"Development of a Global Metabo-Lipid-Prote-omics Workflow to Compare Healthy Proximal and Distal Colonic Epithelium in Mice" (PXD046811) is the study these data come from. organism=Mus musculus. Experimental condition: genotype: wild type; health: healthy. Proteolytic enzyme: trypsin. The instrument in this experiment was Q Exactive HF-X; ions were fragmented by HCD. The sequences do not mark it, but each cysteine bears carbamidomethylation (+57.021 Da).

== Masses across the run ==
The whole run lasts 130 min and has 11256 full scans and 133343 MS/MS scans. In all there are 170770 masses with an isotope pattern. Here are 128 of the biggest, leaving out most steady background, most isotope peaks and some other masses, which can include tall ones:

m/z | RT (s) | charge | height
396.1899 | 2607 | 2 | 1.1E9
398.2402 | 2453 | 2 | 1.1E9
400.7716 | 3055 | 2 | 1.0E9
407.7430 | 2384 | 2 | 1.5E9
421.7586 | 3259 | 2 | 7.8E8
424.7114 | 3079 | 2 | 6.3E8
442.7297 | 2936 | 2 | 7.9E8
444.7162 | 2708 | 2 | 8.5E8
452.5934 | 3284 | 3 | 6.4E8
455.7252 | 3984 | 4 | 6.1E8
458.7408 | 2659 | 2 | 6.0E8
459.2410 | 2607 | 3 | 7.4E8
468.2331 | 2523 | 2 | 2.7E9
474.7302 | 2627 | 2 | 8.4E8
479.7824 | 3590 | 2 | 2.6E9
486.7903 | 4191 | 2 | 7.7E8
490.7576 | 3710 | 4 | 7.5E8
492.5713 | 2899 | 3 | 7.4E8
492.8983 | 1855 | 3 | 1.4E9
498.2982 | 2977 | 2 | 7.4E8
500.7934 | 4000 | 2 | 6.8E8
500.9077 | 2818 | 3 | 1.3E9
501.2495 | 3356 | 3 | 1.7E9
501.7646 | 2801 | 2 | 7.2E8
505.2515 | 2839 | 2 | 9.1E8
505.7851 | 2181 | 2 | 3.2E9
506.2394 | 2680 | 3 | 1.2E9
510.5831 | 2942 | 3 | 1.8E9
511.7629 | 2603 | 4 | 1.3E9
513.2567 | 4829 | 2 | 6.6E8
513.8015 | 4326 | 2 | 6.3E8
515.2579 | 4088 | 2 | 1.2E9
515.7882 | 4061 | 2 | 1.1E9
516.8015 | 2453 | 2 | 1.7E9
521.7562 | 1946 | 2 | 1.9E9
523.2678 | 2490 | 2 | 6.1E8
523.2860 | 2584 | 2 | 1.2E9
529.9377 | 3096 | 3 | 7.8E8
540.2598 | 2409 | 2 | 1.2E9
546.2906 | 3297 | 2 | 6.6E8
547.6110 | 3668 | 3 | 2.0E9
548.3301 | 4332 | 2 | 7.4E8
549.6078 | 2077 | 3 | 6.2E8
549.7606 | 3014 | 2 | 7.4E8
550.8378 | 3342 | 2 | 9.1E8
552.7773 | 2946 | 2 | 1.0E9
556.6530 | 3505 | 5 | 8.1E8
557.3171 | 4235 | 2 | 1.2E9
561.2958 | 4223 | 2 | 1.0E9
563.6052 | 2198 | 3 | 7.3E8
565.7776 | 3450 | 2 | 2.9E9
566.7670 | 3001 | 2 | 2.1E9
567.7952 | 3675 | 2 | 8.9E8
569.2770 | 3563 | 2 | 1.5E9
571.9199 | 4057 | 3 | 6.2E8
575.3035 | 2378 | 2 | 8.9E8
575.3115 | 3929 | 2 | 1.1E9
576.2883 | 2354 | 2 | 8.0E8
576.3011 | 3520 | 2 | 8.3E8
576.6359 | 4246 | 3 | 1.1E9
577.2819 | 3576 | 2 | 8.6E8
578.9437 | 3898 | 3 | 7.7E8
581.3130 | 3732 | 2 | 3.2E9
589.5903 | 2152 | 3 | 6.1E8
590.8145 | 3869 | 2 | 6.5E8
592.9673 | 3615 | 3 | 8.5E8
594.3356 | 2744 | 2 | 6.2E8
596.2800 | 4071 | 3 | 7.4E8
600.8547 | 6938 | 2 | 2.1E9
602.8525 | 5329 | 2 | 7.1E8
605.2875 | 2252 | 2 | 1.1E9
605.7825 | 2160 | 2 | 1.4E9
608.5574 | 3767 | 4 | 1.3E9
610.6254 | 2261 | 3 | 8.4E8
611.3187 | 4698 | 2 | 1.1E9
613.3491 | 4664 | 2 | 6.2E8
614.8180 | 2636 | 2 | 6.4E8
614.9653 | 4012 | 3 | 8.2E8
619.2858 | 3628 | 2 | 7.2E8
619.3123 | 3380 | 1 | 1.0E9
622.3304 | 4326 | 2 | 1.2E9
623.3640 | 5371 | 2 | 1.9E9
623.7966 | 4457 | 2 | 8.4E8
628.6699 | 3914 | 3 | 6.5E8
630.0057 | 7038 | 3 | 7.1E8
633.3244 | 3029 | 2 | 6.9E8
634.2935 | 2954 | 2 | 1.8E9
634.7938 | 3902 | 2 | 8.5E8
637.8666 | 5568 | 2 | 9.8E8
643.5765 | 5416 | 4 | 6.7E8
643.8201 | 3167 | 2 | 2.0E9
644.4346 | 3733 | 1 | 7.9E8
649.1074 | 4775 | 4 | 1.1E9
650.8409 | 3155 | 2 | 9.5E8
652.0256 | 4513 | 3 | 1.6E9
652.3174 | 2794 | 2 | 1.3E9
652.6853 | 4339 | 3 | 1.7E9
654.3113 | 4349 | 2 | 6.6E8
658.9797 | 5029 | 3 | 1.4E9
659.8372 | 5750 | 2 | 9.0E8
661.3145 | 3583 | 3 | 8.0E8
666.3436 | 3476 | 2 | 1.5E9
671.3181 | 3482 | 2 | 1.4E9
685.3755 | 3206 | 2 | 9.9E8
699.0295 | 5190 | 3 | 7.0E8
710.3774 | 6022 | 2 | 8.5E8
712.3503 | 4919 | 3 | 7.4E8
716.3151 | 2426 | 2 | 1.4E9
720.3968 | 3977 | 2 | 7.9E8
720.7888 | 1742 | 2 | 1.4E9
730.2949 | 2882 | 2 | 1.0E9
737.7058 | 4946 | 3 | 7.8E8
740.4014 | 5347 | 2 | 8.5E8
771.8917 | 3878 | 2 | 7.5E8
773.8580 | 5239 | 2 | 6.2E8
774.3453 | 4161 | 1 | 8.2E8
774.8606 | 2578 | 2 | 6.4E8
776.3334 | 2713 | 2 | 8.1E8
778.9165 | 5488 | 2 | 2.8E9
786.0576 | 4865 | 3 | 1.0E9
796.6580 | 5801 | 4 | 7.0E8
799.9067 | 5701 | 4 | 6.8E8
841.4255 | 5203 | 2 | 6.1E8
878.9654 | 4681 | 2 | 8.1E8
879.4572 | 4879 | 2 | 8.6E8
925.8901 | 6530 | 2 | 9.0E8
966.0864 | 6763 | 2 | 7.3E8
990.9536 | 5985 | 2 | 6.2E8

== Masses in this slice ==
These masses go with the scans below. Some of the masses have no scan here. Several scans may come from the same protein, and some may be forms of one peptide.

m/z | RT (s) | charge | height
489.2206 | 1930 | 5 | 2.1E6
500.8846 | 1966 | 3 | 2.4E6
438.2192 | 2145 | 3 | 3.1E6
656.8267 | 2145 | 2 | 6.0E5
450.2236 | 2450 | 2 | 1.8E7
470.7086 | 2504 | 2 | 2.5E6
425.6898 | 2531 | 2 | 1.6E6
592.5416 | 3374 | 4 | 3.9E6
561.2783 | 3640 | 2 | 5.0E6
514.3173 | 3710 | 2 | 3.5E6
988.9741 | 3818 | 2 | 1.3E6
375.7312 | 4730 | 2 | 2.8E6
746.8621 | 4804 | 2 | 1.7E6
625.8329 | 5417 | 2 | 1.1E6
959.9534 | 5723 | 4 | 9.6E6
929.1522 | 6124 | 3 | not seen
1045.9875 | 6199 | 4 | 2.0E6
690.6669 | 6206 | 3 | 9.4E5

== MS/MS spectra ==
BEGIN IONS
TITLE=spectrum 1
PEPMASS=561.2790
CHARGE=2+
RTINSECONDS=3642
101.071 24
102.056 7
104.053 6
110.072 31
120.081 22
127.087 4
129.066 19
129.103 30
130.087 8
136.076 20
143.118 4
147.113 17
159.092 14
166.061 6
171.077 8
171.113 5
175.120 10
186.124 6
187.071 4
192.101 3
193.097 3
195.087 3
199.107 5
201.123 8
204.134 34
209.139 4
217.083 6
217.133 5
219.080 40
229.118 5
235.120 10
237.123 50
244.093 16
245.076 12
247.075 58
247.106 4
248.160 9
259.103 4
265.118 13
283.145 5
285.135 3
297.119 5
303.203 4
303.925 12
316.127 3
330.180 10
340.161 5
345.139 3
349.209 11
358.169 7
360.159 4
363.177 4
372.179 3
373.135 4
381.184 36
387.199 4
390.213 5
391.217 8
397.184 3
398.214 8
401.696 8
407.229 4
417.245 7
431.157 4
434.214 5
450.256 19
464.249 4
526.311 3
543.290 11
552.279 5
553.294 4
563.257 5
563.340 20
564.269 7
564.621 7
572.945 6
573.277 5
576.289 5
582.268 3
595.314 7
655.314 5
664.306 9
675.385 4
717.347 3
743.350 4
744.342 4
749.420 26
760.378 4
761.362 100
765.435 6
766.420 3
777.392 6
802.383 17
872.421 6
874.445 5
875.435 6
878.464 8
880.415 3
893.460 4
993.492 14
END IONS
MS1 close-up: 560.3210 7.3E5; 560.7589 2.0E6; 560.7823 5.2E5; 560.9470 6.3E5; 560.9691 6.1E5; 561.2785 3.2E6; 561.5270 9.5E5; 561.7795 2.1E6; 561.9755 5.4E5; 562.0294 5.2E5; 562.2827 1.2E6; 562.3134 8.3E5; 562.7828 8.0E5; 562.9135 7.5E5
Annotated peaks: 101.07 is a2; 102.06 is Imm-E; 129.07 is b2; 129.10 is y1-H2O; 130.09 is y1-NH3; 147.11 is y1; 159.09 is Imm-W; 244.09 is b3; 248.16 is y2; 345.14 is a4; 349.21 is y3; 373.14 is b4; 431.16 is int(DEW); 450.26 is y4; 563.34 is y5; 749.42 is y6; 878.46 is y7; 993.49 is y8
Proposed peptide: GADEWLTTTK, probability 0.99
Protein: Rab15 effector protein (Rep15, Q9D7T1)

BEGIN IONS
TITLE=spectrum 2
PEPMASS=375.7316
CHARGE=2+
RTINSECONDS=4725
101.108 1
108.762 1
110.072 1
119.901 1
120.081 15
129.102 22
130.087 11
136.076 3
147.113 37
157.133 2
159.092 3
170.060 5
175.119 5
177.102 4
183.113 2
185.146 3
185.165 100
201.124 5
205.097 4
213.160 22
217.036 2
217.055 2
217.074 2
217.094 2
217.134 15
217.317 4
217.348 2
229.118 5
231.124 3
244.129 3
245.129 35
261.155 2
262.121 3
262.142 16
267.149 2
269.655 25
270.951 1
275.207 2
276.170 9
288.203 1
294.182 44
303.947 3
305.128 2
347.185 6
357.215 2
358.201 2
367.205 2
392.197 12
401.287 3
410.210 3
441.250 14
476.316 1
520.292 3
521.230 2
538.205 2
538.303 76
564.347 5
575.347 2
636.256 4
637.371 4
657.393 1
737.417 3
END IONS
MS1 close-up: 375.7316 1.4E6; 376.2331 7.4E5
Annotated peaks: nothing assigned
Proposed peptide: unidentified

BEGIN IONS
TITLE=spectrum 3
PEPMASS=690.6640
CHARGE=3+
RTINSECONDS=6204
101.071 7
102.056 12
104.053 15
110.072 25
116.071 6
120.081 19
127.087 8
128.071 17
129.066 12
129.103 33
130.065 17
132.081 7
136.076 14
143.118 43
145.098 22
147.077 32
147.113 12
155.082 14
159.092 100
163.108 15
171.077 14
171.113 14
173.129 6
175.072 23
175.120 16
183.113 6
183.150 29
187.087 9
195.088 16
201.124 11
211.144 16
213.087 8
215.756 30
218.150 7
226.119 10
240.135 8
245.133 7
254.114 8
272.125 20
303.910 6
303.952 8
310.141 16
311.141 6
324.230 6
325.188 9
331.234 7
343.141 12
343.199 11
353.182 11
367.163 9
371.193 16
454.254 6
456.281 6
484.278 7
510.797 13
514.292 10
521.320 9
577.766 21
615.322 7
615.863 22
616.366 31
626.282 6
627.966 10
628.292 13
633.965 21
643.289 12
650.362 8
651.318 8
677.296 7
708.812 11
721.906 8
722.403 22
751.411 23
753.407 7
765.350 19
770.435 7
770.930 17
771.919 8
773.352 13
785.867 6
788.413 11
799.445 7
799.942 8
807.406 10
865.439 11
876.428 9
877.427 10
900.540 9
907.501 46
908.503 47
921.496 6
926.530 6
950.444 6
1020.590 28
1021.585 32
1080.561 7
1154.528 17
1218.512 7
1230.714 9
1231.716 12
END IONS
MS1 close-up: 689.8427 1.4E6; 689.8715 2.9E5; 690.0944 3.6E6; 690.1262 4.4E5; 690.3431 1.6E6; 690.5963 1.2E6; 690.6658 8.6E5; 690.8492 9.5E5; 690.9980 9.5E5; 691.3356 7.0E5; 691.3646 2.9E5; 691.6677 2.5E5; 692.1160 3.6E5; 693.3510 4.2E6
Annotated peaks: 104.05 is Imm-M; 110.07 is Imm-H; 120.08 is Imm-F; 129.10 is y1-H2O; 143.12 is a2; 147.11 is y1; 171.11 is b2; 325.19 is b4; 577.77 is y10++; 626.28 is y6; 633.97 is y17+++; 643.29 is y11++; 773.35 is y7; 950.44 is y17++; 1154.53 is y10
Proposed peptide: GLPGTVIM[Oxidation]MPFHFASSSM[Oxidation]K, probability 0.70 or GLPGTVIMM[Oxidation]PFHFASSSM[Oxidation]K, probability 0.10 or GLP[Oxidation]GTVIMMPFHFASSSM[Oxidation]K, probability 0.10
Same sequence; the site is what is uncertain.
Protein: Collagen type V alpha 3 chain (Col5a3, Q9JLI2)

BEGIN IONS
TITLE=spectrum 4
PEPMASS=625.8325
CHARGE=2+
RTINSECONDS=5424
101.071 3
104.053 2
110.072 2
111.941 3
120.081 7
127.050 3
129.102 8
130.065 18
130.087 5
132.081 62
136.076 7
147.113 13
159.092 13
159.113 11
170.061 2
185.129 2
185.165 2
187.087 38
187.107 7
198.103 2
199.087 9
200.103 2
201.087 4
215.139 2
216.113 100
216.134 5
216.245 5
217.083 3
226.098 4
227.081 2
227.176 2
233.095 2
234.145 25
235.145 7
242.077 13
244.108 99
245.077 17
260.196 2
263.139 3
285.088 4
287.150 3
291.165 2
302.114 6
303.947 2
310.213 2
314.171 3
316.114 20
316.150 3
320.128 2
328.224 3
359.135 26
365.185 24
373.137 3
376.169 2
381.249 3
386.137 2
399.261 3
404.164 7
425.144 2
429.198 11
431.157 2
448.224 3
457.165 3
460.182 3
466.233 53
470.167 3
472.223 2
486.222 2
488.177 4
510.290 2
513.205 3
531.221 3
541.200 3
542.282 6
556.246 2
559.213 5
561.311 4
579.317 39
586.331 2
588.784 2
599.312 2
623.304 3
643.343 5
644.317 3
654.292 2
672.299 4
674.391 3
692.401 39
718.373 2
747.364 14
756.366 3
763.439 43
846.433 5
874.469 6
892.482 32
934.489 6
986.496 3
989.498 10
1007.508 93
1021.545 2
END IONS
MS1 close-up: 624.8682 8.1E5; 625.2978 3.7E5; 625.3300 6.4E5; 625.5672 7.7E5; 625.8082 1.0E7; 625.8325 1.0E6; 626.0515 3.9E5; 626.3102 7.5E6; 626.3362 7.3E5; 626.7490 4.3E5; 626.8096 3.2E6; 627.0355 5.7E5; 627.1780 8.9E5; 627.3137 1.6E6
Annotated peaks: 104.05 is Imm-M; 120.08 is Imm-F; 129.10 is y1-H2O; 130.09 is y1-NH3; 147.11 is y1; 215.14 is b2; 310.21 is b3-H2O; 328.22 is b3; 874.47 is b7-H2O; 892.48 is b7; 989.50 is b8-H2O; 1007.51 is b8
Proposed peptide: LTINRFM[Oxidation]DPK, probability 0.90
Protein: Large ribosomal subunit protein uL16m (Mrpl16, Q99N93)

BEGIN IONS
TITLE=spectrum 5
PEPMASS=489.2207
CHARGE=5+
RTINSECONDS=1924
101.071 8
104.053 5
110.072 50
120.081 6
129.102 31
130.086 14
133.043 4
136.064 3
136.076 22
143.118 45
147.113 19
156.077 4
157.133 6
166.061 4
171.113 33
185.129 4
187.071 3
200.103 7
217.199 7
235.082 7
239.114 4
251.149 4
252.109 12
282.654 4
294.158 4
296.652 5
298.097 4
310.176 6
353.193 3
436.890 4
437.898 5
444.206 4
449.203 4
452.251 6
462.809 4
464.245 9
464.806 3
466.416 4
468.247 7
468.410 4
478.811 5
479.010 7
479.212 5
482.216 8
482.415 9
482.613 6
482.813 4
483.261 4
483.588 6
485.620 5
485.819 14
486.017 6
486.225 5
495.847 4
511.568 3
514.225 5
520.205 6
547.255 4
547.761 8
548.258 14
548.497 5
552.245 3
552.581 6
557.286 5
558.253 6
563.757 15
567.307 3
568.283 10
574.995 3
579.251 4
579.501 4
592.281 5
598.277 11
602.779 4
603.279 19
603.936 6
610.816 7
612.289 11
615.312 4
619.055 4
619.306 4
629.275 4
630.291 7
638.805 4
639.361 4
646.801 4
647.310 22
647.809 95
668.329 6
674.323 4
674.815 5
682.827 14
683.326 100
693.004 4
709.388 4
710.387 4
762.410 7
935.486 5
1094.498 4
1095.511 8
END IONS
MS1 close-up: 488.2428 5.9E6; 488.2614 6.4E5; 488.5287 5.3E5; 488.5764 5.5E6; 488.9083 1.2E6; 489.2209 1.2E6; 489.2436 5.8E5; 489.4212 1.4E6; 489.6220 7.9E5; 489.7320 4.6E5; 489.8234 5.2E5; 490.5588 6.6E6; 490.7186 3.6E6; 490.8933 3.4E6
Annotated peaks: 104.05 is Imm-M; 110.07 is Imm-H; 129.10 is y1-H2O; 130.09 is y1-NH3; 133.04 is Imm-C(cam); 136.08 is Imm-Y; 147.11 is y1; 235.08 is b2-NH3; 252.11 is b2; 444.21 is y3; 466.42 is y18^5; 485.62 is p-H2O^5; 485.82 is p-NH3^5; 486.02 is p-NH3^5 isotope; 520.21 is b4; 557.29 is y4; 558.25 is y13+++; 603.94 is y14+++; 629.28 is b15+++
Proposed peptide: NHMHLHTGDRPYECHLCHK, probability 0.90
Protein: Zinc finger and BTB domain-containing protein 7B (Zbtb7b, Q64321)

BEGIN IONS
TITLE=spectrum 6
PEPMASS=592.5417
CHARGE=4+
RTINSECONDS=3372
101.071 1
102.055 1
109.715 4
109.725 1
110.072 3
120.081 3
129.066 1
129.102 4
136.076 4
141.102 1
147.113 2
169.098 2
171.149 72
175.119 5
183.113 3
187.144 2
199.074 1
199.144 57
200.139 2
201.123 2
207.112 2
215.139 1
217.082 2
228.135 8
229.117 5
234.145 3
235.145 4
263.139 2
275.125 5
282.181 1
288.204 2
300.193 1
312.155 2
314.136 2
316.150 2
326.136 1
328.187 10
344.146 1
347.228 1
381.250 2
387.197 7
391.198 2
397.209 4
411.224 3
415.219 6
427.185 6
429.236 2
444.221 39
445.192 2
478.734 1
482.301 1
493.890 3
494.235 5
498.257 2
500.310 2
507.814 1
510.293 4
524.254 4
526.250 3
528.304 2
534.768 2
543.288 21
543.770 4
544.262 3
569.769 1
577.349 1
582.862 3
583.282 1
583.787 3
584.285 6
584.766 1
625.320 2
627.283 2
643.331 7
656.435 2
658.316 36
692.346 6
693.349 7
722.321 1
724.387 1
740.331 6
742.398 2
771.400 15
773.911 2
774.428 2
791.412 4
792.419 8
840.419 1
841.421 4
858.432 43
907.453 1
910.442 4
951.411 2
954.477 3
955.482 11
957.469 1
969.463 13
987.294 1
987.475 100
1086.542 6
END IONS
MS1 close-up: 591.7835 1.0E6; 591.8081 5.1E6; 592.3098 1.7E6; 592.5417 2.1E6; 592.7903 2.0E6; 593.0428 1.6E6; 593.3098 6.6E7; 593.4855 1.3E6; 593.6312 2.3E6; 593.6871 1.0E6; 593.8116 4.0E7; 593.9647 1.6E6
Annotated peaks: 102.06 is Imm-E; 120.08 is Imm-F; 129.10 is y1-H2O; 147.11 is y1; 187.14 is a2; 200.14 is y2-H2O; 201.12 is y2-NH3; 215.14 is b2; 312.16 is b3-NH3; 493.89 is y14+++; 569.77 is y11++; 627.28 is y12++; 740.33 is y14++
Proposed peptide: ITNKVFANPEDCAGFGKGENAK, probability 0.90
Protein: Microsomal glutathione S-transferase 1 (Mgst1, Q91VS7)
Probably mixed in: VVESLDVGPDR [z=2] - 175.12 is y1; 199.14 is b2; 328.19 is b3; 387.20 is y3; 415.22 is b4; 444.22 is y4; 528.30 is b5; 543.29 is y5; 643.33 is b6; 658.32 is y6; 742.40 is b7; 771.40 is y7; 858.43 is y8; 987.48 is y9; 1086.54 is y10

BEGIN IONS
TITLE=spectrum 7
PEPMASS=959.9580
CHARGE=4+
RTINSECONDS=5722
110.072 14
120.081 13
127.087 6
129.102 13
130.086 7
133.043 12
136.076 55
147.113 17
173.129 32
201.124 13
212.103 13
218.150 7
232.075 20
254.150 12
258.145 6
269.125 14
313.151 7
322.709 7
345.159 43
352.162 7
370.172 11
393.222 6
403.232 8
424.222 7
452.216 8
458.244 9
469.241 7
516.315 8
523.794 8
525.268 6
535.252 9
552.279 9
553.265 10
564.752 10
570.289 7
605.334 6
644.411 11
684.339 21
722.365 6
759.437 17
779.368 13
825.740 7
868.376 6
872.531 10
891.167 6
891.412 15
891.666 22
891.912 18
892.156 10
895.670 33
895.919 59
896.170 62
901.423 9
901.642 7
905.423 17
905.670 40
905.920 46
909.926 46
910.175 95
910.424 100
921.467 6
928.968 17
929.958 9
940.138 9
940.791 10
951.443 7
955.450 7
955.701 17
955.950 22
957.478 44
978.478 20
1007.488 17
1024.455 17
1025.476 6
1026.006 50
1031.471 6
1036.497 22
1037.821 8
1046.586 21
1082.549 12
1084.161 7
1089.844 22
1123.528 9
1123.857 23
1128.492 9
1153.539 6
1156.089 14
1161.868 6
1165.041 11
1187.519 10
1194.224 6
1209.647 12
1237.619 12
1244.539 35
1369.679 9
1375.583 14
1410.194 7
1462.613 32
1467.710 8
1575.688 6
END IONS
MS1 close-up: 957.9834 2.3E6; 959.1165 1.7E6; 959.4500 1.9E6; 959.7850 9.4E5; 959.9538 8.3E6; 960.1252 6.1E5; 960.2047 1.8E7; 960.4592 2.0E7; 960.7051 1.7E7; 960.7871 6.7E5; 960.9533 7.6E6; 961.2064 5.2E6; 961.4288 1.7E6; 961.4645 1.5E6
Annotated peaks: 110.07 is Imm-H; 120.08 is Imm-F; 129.10 is y1-H2O; 130.09 is y1-NH3; 133.04 is Imm-C(cam); 136.08 is Imm-Y; 147.11 is y1; 173.13 is a2; 201.12 is b2; 218.15 is y2; 258.15 is b3; 269.13 is int(GPN); 313.15 is int(PNT); 322.71 is y6++; 370.17 is int(GPNT); 403.23 is y4; 424.22 is int(LYF); 452.22 is b5-NH3; 469.24 is b5; 516.32 is y5; 523.79 is y10++; 552.28 is b6-H2O; 553.27 is b6-NH3; 570.29 is b6; 605.33 is y11++; 644.41 is y6; 684.34 is y18+++; 759.44 is y7; 928.97 is y16++; 940.14 is y25+++; 955.45 is p-NH3++++; 955.70 is p-NH3++++ isotope; 955.95 is p-NH3++++ 2nd isotope; 957.48 is y17++; 1026.01 is y18++; 1046.59 is y10; 1082.55 is y19++; 1156.09 is y20++; 1209.65 is y11; 1237.62 is y21++; 1369.68 is y12
Proposed peptide: SLGPNTCSSNGSSLYFIHGPNLYCYSSIDKLNAAK selected as M+1, probability 0.60 or SLGPNTCSSN[Deamidated]GSSLYFIHGPNLYCYSSIDKLNAAK, probability 0.25 or another sequence or form, probability 0.15
The extra dalton could be deamidation or an isotope peak.
Protein: Hemopexin (Hpx, Q91X72), if the peptide is right

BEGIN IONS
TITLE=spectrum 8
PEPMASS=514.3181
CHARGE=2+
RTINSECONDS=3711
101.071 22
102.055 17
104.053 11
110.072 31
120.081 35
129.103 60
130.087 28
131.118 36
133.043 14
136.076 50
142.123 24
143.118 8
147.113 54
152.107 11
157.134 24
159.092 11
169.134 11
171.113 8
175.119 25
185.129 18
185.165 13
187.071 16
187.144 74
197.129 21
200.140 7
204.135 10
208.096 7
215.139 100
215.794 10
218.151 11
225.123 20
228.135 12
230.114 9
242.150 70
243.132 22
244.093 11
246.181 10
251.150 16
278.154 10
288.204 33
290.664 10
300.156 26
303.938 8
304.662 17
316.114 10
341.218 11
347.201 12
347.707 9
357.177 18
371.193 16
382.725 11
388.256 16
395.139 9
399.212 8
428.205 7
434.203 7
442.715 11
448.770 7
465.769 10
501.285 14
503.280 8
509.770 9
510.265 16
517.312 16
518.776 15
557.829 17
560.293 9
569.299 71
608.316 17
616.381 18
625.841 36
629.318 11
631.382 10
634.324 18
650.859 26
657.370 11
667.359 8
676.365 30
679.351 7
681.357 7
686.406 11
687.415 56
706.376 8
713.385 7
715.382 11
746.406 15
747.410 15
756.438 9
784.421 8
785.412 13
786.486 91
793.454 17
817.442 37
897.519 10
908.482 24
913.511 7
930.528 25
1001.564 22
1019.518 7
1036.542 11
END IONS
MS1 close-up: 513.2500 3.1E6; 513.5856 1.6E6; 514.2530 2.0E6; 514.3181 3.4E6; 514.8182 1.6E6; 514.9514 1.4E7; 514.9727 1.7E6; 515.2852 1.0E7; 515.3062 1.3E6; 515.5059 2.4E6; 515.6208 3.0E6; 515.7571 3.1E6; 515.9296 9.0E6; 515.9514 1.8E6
Annotated peaks: 101.07 is Imm-Q; 175.12 is y1; 225.12 is b2-NH3; 242.15 is b2; 288.20 is y2; 341.22 is b3; 448.77 is y8-H2O++; 517.31 is y4; 616.38 is y5; 687.42 is y6; 786.49 is y7; 897.52 is y8-NH3
Proposed peptide: LQVAVQTLR, probability 0.99
Protein: Rab15 effector protein (Rep15, Q9D7T1)
Probably mixed in: LEGELALADKDVAAK [z=3] - 147.11 is y1; 218.15 is y2; 243.13 is b2; 300.16 is b3; 388.26 is y4; 503.28 is y5; 631.38 is y6; 746.41 is y7; 817.44 is y8; 930.53 is y9; 1001.56 is y10

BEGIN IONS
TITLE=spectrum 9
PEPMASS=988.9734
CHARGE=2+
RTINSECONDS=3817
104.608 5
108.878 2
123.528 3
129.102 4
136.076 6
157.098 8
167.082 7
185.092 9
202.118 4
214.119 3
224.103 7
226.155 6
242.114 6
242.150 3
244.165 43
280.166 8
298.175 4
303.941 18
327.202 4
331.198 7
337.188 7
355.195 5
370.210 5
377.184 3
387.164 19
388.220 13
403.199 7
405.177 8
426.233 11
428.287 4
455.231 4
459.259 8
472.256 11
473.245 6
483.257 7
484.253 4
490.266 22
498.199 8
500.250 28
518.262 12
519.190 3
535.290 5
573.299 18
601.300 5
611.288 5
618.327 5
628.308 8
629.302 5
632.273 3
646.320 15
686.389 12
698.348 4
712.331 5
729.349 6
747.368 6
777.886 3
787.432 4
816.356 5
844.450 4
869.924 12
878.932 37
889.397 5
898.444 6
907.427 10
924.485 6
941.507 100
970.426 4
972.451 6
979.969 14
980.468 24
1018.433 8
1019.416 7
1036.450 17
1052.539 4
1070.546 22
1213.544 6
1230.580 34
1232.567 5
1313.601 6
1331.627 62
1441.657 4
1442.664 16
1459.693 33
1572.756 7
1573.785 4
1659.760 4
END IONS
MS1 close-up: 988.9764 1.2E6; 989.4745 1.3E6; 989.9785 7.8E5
Annotated peaks: 129.10 is y1-H2O; 136.08 is Imm-Y; 157.10 is int(PS-CO); 167.08 is int(PS-H2O); 185.09 is int(PS); 224.10 is int(GPS-H2O); 226.16 is y2-H2O; 242.11 is int(GPS); 242.15 is int(LQ); 244.17 is y2; 280.17 is int(PSL-H2O); 298.18 is int(PSL); 331.20 is y3; 355.20 is int(GPSL); 370.21 is y4-H2O; 377.18 is a4; 387.16 is b4-H2O; 388.22 is y4; 405.18 is b4; 426.23 is int(PSLQ); 459.26 is y5; 483.26 is int(PGTLN); 490.27 is a5; 500.25 is b5-H2O; 518.26 is b5; 519.19 is int(QTCE); 573.30 is y6; 618.33 is a6; 628.31 is b6-H2O; 646.32 is b6; 686.39 is y7; 747.37 is b7; 777.89 is y15-H2O++; 787.43 is y8; 844.45 is y9; 869.92 is y17-H2O++; 878.93 is y17++; 898.44 is y18-H2O++; 924.49 is y10-NH3; 941.51 is y10; 979.97 is p-H2O++; 980.47 is p-NH3++; 1018.43 is b9-H2O; 1019.42 is b9-NH3; 1036.45 is b9; 1052.54 is y11-H2O; 1070.55 is y11; 1213.54 is y12-NH3; 1230.58 is y12; 1331.63 is y13; 1442.66 is y14-NH3; 1459.69 is y14
Proposed peptide: YGPSLQTCEPGTLNAGSPK, probability 0.99
Protein: Adhesion G-protein coupled receptor G7 (Adgrg7, Q8BM96)

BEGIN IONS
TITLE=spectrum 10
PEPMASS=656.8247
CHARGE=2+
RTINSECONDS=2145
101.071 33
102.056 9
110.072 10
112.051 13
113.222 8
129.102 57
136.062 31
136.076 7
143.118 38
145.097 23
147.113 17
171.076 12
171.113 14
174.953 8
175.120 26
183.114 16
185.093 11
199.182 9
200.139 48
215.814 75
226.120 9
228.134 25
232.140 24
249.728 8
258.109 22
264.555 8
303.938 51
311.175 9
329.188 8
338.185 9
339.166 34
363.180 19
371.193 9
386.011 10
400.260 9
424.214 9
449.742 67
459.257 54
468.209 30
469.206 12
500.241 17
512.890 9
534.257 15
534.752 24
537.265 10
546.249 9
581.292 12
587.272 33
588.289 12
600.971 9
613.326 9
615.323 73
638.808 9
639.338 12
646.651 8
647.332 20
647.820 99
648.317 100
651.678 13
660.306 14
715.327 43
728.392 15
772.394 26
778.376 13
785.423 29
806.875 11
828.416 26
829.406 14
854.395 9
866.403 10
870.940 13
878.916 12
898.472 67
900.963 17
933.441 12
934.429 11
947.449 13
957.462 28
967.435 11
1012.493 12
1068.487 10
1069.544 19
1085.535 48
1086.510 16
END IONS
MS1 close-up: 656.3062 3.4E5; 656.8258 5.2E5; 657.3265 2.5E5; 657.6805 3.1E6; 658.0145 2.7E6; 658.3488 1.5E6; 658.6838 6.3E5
Annotated peaks: 101.07 is a1; 102.06 is Imm-E; 110.07 is Imm-H; 175.12 is y1; 200.14 is a2; 228.13 is b2; 232.14 is y2; 338.19 is b3-H2O; 339.17 is b3-NH3; 363.18 is y3; 371.19 is int(QEI); 468.21 is b4-NH3; 500.24 is y4; 534.26 is y9-H2O++; 534.75 is y9-NH3++; 581.29 is b5-NH3; 587.27 is y5; 647.82 is p-H2O++; 648.32 is p-NH3++; 715.33 is y6; 828.42 is y7; 933.44 is b8-NH3; 957.46 is y8; 1068.49 is y9-NH3
Proposed peptide: QVQEIQSHMGR, probability 0.99
Protein: Golgi SNAP receptor complex member 2 (Gosr2, O35166)

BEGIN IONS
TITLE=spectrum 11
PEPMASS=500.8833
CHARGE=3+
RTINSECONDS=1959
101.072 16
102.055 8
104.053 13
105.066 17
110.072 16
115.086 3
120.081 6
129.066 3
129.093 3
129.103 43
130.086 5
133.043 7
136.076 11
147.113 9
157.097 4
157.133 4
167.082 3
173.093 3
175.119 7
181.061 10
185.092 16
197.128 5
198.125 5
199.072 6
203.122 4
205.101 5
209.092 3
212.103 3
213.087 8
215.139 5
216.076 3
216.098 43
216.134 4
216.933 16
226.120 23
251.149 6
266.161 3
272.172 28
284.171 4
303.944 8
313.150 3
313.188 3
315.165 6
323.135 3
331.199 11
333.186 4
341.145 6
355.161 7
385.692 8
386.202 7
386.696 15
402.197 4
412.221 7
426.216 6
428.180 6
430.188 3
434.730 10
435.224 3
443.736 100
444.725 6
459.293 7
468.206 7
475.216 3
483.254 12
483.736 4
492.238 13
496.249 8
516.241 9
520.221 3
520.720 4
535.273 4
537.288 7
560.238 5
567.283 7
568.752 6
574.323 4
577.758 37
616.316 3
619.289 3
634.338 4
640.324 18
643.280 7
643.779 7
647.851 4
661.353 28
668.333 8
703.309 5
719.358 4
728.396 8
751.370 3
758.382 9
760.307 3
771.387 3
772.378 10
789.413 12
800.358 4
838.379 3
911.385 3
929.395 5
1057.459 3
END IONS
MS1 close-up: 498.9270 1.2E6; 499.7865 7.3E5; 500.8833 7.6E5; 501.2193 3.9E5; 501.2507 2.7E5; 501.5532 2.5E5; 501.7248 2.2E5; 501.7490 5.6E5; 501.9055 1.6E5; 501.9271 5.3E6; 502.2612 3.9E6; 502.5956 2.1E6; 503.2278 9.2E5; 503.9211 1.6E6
Annotated peaks: 101.07 is Imm-Q; 102.06 is Imm-E; 104.05 is Imm-M; 110.07 is Imm-H; 129.10 is y1-H2O; 130.09 is y1-NH3; 133.04 is Imm-C(cam); 147.11 is y1; 199.07 is b2-NH3; 216.10 is b2; 266.16 is y2-H2O; 284.17 is y2; 355.16 is int(PQE); 520.22 is y8-H2O++; 520.72 is y8-NH3++; 568.75 is y9-H2O++; 577.76 is y9++; 640.32 is y5; 643.28 is y10++; 643.78 is y10++ isotope; 800.36 is y6; 911.39 is y7-H2O; 929.40 is y7; 1057.46 is b9
Proposed peptide: SQMPQECPVCHK, probability 0.99
Protein: Zinc finger and BTB domain-containing protein 7B (Zbtb7b, Q64321)

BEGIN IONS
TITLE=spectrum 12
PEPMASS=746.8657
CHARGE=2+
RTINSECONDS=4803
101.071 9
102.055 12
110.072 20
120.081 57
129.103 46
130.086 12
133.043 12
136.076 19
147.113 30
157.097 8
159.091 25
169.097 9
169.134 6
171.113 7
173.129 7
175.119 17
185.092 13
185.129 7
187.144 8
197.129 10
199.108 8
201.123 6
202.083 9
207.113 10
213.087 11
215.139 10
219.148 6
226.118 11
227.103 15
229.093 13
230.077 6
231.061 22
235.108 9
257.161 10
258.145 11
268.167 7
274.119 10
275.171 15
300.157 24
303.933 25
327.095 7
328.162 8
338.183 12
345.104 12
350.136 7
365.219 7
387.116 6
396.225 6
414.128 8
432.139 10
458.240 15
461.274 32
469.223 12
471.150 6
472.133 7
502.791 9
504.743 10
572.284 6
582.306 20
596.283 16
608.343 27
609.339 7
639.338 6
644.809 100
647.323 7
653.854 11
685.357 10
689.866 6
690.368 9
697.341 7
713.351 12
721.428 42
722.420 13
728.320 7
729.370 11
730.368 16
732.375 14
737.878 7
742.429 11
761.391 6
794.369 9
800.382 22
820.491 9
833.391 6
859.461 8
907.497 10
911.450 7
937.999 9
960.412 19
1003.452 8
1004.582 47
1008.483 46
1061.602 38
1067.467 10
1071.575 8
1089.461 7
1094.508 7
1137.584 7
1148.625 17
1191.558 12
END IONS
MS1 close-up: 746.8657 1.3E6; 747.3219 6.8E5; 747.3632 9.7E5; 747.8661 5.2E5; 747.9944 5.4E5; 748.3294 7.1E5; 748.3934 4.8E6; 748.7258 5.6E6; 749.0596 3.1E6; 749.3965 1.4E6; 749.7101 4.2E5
Annotated peaks: 101.07 is Imm-Q; 120.08 is Imm-F; 129.10 is y1-H2O; 130.09 is y1-NH3; 147.11 is y1; 231.06 is b2; 257.16 is y2-H2O; 258.15 is y2-NH3; 275.17 is y2; 327.10 is b3-H2O; 345.10 is b3; 414.13 is b4-H2O; 432.14 is b4; 461.27 is y4; 471.15 is b5-H2O; 472.13 is b5-NH3; 502.79 is y9++; 608.34 is y5; 721.43 is y6; 820.49 is y7; 1004.58 is y9; 1061.60 is y10; 1148.63 is y11
Proposed peptide: DDNSGPSVLFSVQK, probability 0.99
Protein: Adhesion G-protein coupled receptor G7 (Adgrg7, Q8BM96)

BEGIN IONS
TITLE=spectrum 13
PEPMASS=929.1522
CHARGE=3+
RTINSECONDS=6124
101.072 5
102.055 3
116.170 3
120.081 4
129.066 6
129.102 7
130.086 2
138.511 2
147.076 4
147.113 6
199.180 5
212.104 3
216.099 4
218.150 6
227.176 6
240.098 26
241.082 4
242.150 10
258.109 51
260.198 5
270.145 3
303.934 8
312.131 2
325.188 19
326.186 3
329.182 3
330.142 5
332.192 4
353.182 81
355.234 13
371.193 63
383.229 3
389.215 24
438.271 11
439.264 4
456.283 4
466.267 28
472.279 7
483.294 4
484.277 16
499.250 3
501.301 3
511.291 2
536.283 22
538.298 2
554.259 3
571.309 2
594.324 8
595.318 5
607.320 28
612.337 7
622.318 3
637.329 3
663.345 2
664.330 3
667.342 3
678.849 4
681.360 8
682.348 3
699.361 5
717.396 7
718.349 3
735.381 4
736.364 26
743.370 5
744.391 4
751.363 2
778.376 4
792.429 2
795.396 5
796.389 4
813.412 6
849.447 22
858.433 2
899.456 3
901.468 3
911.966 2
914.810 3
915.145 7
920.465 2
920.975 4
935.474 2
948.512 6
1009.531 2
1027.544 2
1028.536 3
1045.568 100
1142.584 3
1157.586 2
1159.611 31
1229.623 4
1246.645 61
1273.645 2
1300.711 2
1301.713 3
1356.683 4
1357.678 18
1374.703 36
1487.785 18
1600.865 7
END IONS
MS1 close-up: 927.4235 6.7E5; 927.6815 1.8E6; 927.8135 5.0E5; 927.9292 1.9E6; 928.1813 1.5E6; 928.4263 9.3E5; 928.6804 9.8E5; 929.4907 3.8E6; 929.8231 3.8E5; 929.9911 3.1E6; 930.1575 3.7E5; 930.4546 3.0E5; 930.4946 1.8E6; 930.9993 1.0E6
Annotated peaks: 102.06 is Imm-E; 120.08 is Imm-F; 129.10 is y1-H2O; 130.09 is y1-NH3; 147.11 is y1; 260.20 is y2; 329.18 is b3; 472.28 is y4; 501.30 is y9++; 571.31 is b10-H2O++; 637.33 is b11++; 699.36 is y13-H2O++; 743.37 is b13++; 1142.58 is b10-NH3; 1157.59 is b21++; 1159.61 is b10; 1273.65 is b11; 1300.71 is y12; 1301.71 is y12 isotope
Proposed peptide: KAEADRIVFENPDPSDGFVLIPDLK, probability 0.90
Protein: m7GpppX diphosphatase (Dcps, Q9DAR7)
Probably mixed in: EQLLQSNPVLEAFGNAK [z=2] - 218.15 is y2; 258.11 is b2; 332.19 is y3; 371.19 is b3; 389.22 is y4; 484.28 is b4; 536.28 is y5; 607.32 is y6; 612.34 is b5; 736.36 is y7; 813.41 is b7; 849.45 is y8; 948.51 is y9; 1009.53 is b9; 1045.57 is y10; 1246.65 is y12; 1374.70 is y13; 1487.79 is y14; 1600.87 is y15

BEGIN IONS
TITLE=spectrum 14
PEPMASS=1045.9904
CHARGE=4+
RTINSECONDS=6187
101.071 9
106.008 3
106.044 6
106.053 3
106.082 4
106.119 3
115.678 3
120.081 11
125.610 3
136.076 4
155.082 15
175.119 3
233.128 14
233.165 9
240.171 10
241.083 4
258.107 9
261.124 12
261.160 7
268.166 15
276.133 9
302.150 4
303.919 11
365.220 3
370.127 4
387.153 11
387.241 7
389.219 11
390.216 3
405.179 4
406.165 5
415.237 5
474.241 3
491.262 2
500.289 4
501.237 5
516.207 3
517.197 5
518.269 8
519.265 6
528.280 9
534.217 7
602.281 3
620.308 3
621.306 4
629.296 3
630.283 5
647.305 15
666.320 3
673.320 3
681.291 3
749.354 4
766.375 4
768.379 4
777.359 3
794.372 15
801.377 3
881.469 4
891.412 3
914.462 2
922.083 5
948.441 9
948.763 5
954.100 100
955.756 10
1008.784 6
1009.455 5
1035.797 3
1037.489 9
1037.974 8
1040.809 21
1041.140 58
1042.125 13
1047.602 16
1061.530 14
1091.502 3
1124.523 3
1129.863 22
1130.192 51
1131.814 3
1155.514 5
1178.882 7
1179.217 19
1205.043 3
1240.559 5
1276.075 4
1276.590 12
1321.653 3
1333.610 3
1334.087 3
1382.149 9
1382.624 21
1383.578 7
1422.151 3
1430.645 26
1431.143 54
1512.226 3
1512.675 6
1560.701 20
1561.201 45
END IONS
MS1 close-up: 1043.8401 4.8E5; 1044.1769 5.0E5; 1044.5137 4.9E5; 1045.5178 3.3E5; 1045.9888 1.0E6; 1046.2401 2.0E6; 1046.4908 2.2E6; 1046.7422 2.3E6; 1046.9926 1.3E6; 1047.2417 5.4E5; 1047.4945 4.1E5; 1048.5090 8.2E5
Annotated peaks: 101.07 is Imm-Q; 120.08 is Imm-F; 136.08 is Imm-Y; 175.12 is y1; 233.17 is a2; 258.11 is int(DAA); 261.16 is b2; 268.17 is int(PGI); 302.15 is int(FPG); 365.22 is int(PGIP); 387.15 is int(QEE); 389.22 is b3; 405.18 is int(FQE); 415.24 is int(FPGI); 474.24 is y4; 501.24 is b4-NH3; 518.27 is b4; 528.28 is int(PGIPY); 534.22 is int(FQEE); 621.31 is y5; 629.30 is b5-H2O; 630.28 is b5-NH3; 647.31 is b5; 766.38 is a6; 768.38 is y6; 777.36 is b6-NH3; 794.37 is b6; 881.47 is y7; 891.41 is b7; 948.44 is b8; 954.10 is y25+++; 1040.81 is y27+++; 1041.14 is y27+++ isotope; 1061.53 is b9; 1129.86 is y30+++; 1130.19 is y30+++ isotope; 1155.51 is y19++; 1178.88 is y31+++; 1179.22 is y31+++ isotope; 1205.04 is y20++; 1240.56 is y21++; 1276.08 is y22++; 1321.65 is b11; 1333.61 is y23++; 1422.15 is y25-NH3++; 1430.65 is y25++; 1431.14 is y25++ isotope; 1560.70 is y27++; 1561.20 is y27++ isotope
Proposed peptide: LFQEEFPGIPYPPDAAVECHRGECQSEGVLFFQGNR, probability 0.99
Protein: Hemopexin (Hpx, Q91X72)

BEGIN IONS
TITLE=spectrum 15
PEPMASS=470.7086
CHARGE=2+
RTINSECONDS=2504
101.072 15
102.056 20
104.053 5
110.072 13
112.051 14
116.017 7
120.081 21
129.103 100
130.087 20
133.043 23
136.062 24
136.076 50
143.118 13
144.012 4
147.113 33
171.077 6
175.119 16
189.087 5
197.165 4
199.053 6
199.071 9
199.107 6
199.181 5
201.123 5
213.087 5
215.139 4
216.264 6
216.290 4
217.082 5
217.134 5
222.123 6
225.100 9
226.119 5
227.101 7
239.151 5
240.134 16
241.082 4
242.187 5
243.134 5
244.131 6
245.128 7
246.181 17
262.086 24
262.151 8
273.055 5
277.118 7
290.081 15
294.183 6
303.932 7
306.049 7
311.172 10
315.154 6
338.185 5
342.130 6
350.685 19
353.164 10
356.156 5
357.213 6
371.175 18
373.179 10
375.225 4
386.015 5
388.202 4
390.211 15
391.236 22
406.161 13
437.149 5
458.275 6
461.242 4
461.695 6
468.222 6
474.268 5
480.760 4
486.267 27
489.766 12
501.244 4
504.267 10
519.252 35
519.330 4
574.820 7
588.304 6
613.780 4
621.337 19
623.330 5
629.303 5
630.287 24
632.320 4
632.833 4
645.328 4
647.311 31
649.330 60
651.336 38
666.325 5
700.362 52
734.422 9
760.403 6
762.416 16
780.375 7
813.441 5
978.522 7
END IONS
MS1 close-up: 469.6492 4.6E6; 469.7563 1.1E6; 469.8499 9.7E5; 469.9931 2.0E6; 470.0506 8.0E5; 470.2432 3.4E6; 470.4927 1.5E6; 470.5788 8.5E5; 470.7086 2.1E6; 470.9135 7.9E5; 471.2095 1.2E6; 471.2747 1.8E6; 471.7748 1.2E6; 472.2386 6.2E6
Annotated peaks: 102.06 is Imm-E; 120.08 is Imm-F; 129.10 is y1-H2O; 130.09 is y1-NH3; 133.04 is a1; 147.11 is y1; 246.18 is y2; 262.09 is a2; 290.08 is b2; 357.21 is y3-H2O; 375.23 is y3; 437.15 is b3; 504.27 is y4; 651.34 is y5; 780.38 is y6
Proposed peptide: CEFEEVK, probability 0.99
Protein: Large ribosomal subunit protein uL16m (Mrpl16, Q99N93)
Probably mixed in: QKMPEDGLSEDKKPFK [z=4] - 294.18 is y2; 388.20 is b3; 391.24 is y3; 519.33 is y4; 978.52 is y8

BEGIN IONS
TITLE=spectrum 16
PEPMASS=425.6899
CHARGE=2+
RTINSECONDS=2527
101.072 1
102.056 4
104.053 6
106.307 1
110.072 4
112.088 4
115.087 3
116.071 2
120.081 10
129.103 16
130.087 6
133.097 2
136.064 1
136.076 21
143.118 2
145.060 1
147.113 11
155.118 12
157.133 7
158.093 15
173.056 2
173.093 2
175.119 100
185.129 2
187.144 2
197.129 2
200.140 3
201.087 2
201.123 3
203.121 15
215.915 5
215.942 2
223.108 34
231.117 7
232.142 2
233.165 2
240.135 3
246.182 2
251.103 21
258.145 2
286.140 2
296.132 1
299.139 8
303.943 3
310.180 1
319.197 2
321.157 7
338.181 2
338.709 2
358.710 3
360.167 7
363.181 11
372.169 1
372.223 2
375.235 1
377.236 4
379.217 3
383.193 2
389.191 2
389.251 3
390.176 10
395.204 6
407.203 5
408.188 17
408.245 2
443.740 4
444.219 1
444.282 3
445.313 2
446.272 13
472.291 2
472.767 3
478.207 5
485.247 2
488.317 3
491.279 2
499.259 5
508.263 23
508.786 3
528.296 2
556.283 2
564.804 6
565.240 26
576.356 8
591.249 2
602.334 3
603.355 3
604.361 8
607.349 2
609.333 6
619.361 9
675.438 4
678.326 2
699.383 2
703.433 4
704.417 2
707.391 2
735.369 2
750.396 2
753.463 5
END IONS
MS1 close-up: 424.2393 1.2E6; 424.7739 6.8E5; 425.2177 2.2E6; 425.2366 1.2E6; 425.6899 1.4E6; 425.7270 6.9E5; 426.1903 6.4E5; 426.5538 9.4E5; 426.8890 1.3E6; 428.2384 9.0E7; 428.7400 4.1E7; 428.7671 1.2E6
Annotated peaks: 104.05 is Imm-M; 112.09 is Imm-R-NH3; 145.06 is a2; 158.09 is y1-NH3; 173.06 is b2; 175.12 is y1; 232.14 is y2; 258.15 is a3; 286.14 is b3; 363.18 is y3; 478.21 is y4; 565.24 is y5; 678.33 is y6
Proposed peptide: DGLSDMGR, probability 0.99
Protein: Rab15 effector protein (Rep15, Q9D7T1)

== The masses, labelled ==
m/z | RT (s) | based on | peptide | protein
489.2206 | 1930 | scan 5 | NHMHLHTGDRPYECHLCHK | Zbtb7b
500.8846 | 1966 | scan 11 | SQMPQECPVCHK | Zbtb7b
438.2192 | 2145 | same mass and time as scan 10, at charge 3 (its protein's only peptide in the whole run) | QVQEIQSHMGR | Gosr2 (rests on one peptide)
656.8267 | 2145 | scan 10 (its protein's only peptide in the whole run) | QVQEIQSHMGR | Gosr2 (rests on one peptide)
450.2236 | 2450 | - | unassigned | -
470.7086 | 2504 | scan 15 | CEFEEVK | Mrpl16
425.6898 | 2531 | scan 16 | DGLSDMGR | Rep15
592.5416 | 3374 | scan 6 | ITNKVFANPEDCAGFGKGENAK | Mgst1
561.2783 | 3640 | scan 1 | GADEWLTTTK | Rep15
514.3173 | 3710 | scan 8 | LQVAVQTLR | Rep15
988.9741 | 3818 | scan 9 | YGPSLQTCEPGTLNAGSPK | Adgrg7
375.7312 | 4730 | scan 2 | unassigned | -
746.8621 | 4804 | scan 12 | DDNSGPSVLFSVQK | Adgrg7
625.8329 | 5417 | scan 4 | LTINRFM[Oxidation]DPK | Mrpl16
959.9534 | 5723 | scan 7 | SLGPNTCSSNGSSLYFIHGPNLYCYSSIDKLNAAK selected as M+1 (uncertain) | Hpx, if the peptide is right
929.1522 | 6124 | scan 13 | KAEADRIVFENPDPSDGFVLIPDLK | Dcps
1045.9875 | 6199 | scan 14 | LFQEEFPGIPYPPDAAVECHRGECQSEGVLFFQGNR | Hpx
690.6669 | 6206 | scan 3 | GLPGTVIM[Oxidation]MPFHFASSSM[Oxidation]K (site uncertain) | Col5a3

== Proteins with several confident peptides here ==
- Scans 1, 8 and 16: 3 peptides of Rab15 effector protein (Rep15, Q9D7T1). These scans cover residues 71-80, 106-114 and 217-224 of its 230 residues.
- Scans 4 and 15: 2 peptides of Large ribosomal subunit protein uL16m (Mrpl16, Q99N93). These scans cover residues 107-116 and 167-173 of its 251 residues.
- Scans 5 and 11: 2 peptides of Zinc finger and BTB domain-containing protein 7B (Zbtb7b, Q64321). These scans cover residues 346-357 and 423-441 of its 544 residues.
- Scans 9 and 12: 2 peptides of Adhesion G-protein coupled receptor G7 (Adgrg7, Q8BM96). These scans cover residues 98-116 and 262-275 of its 785 residues.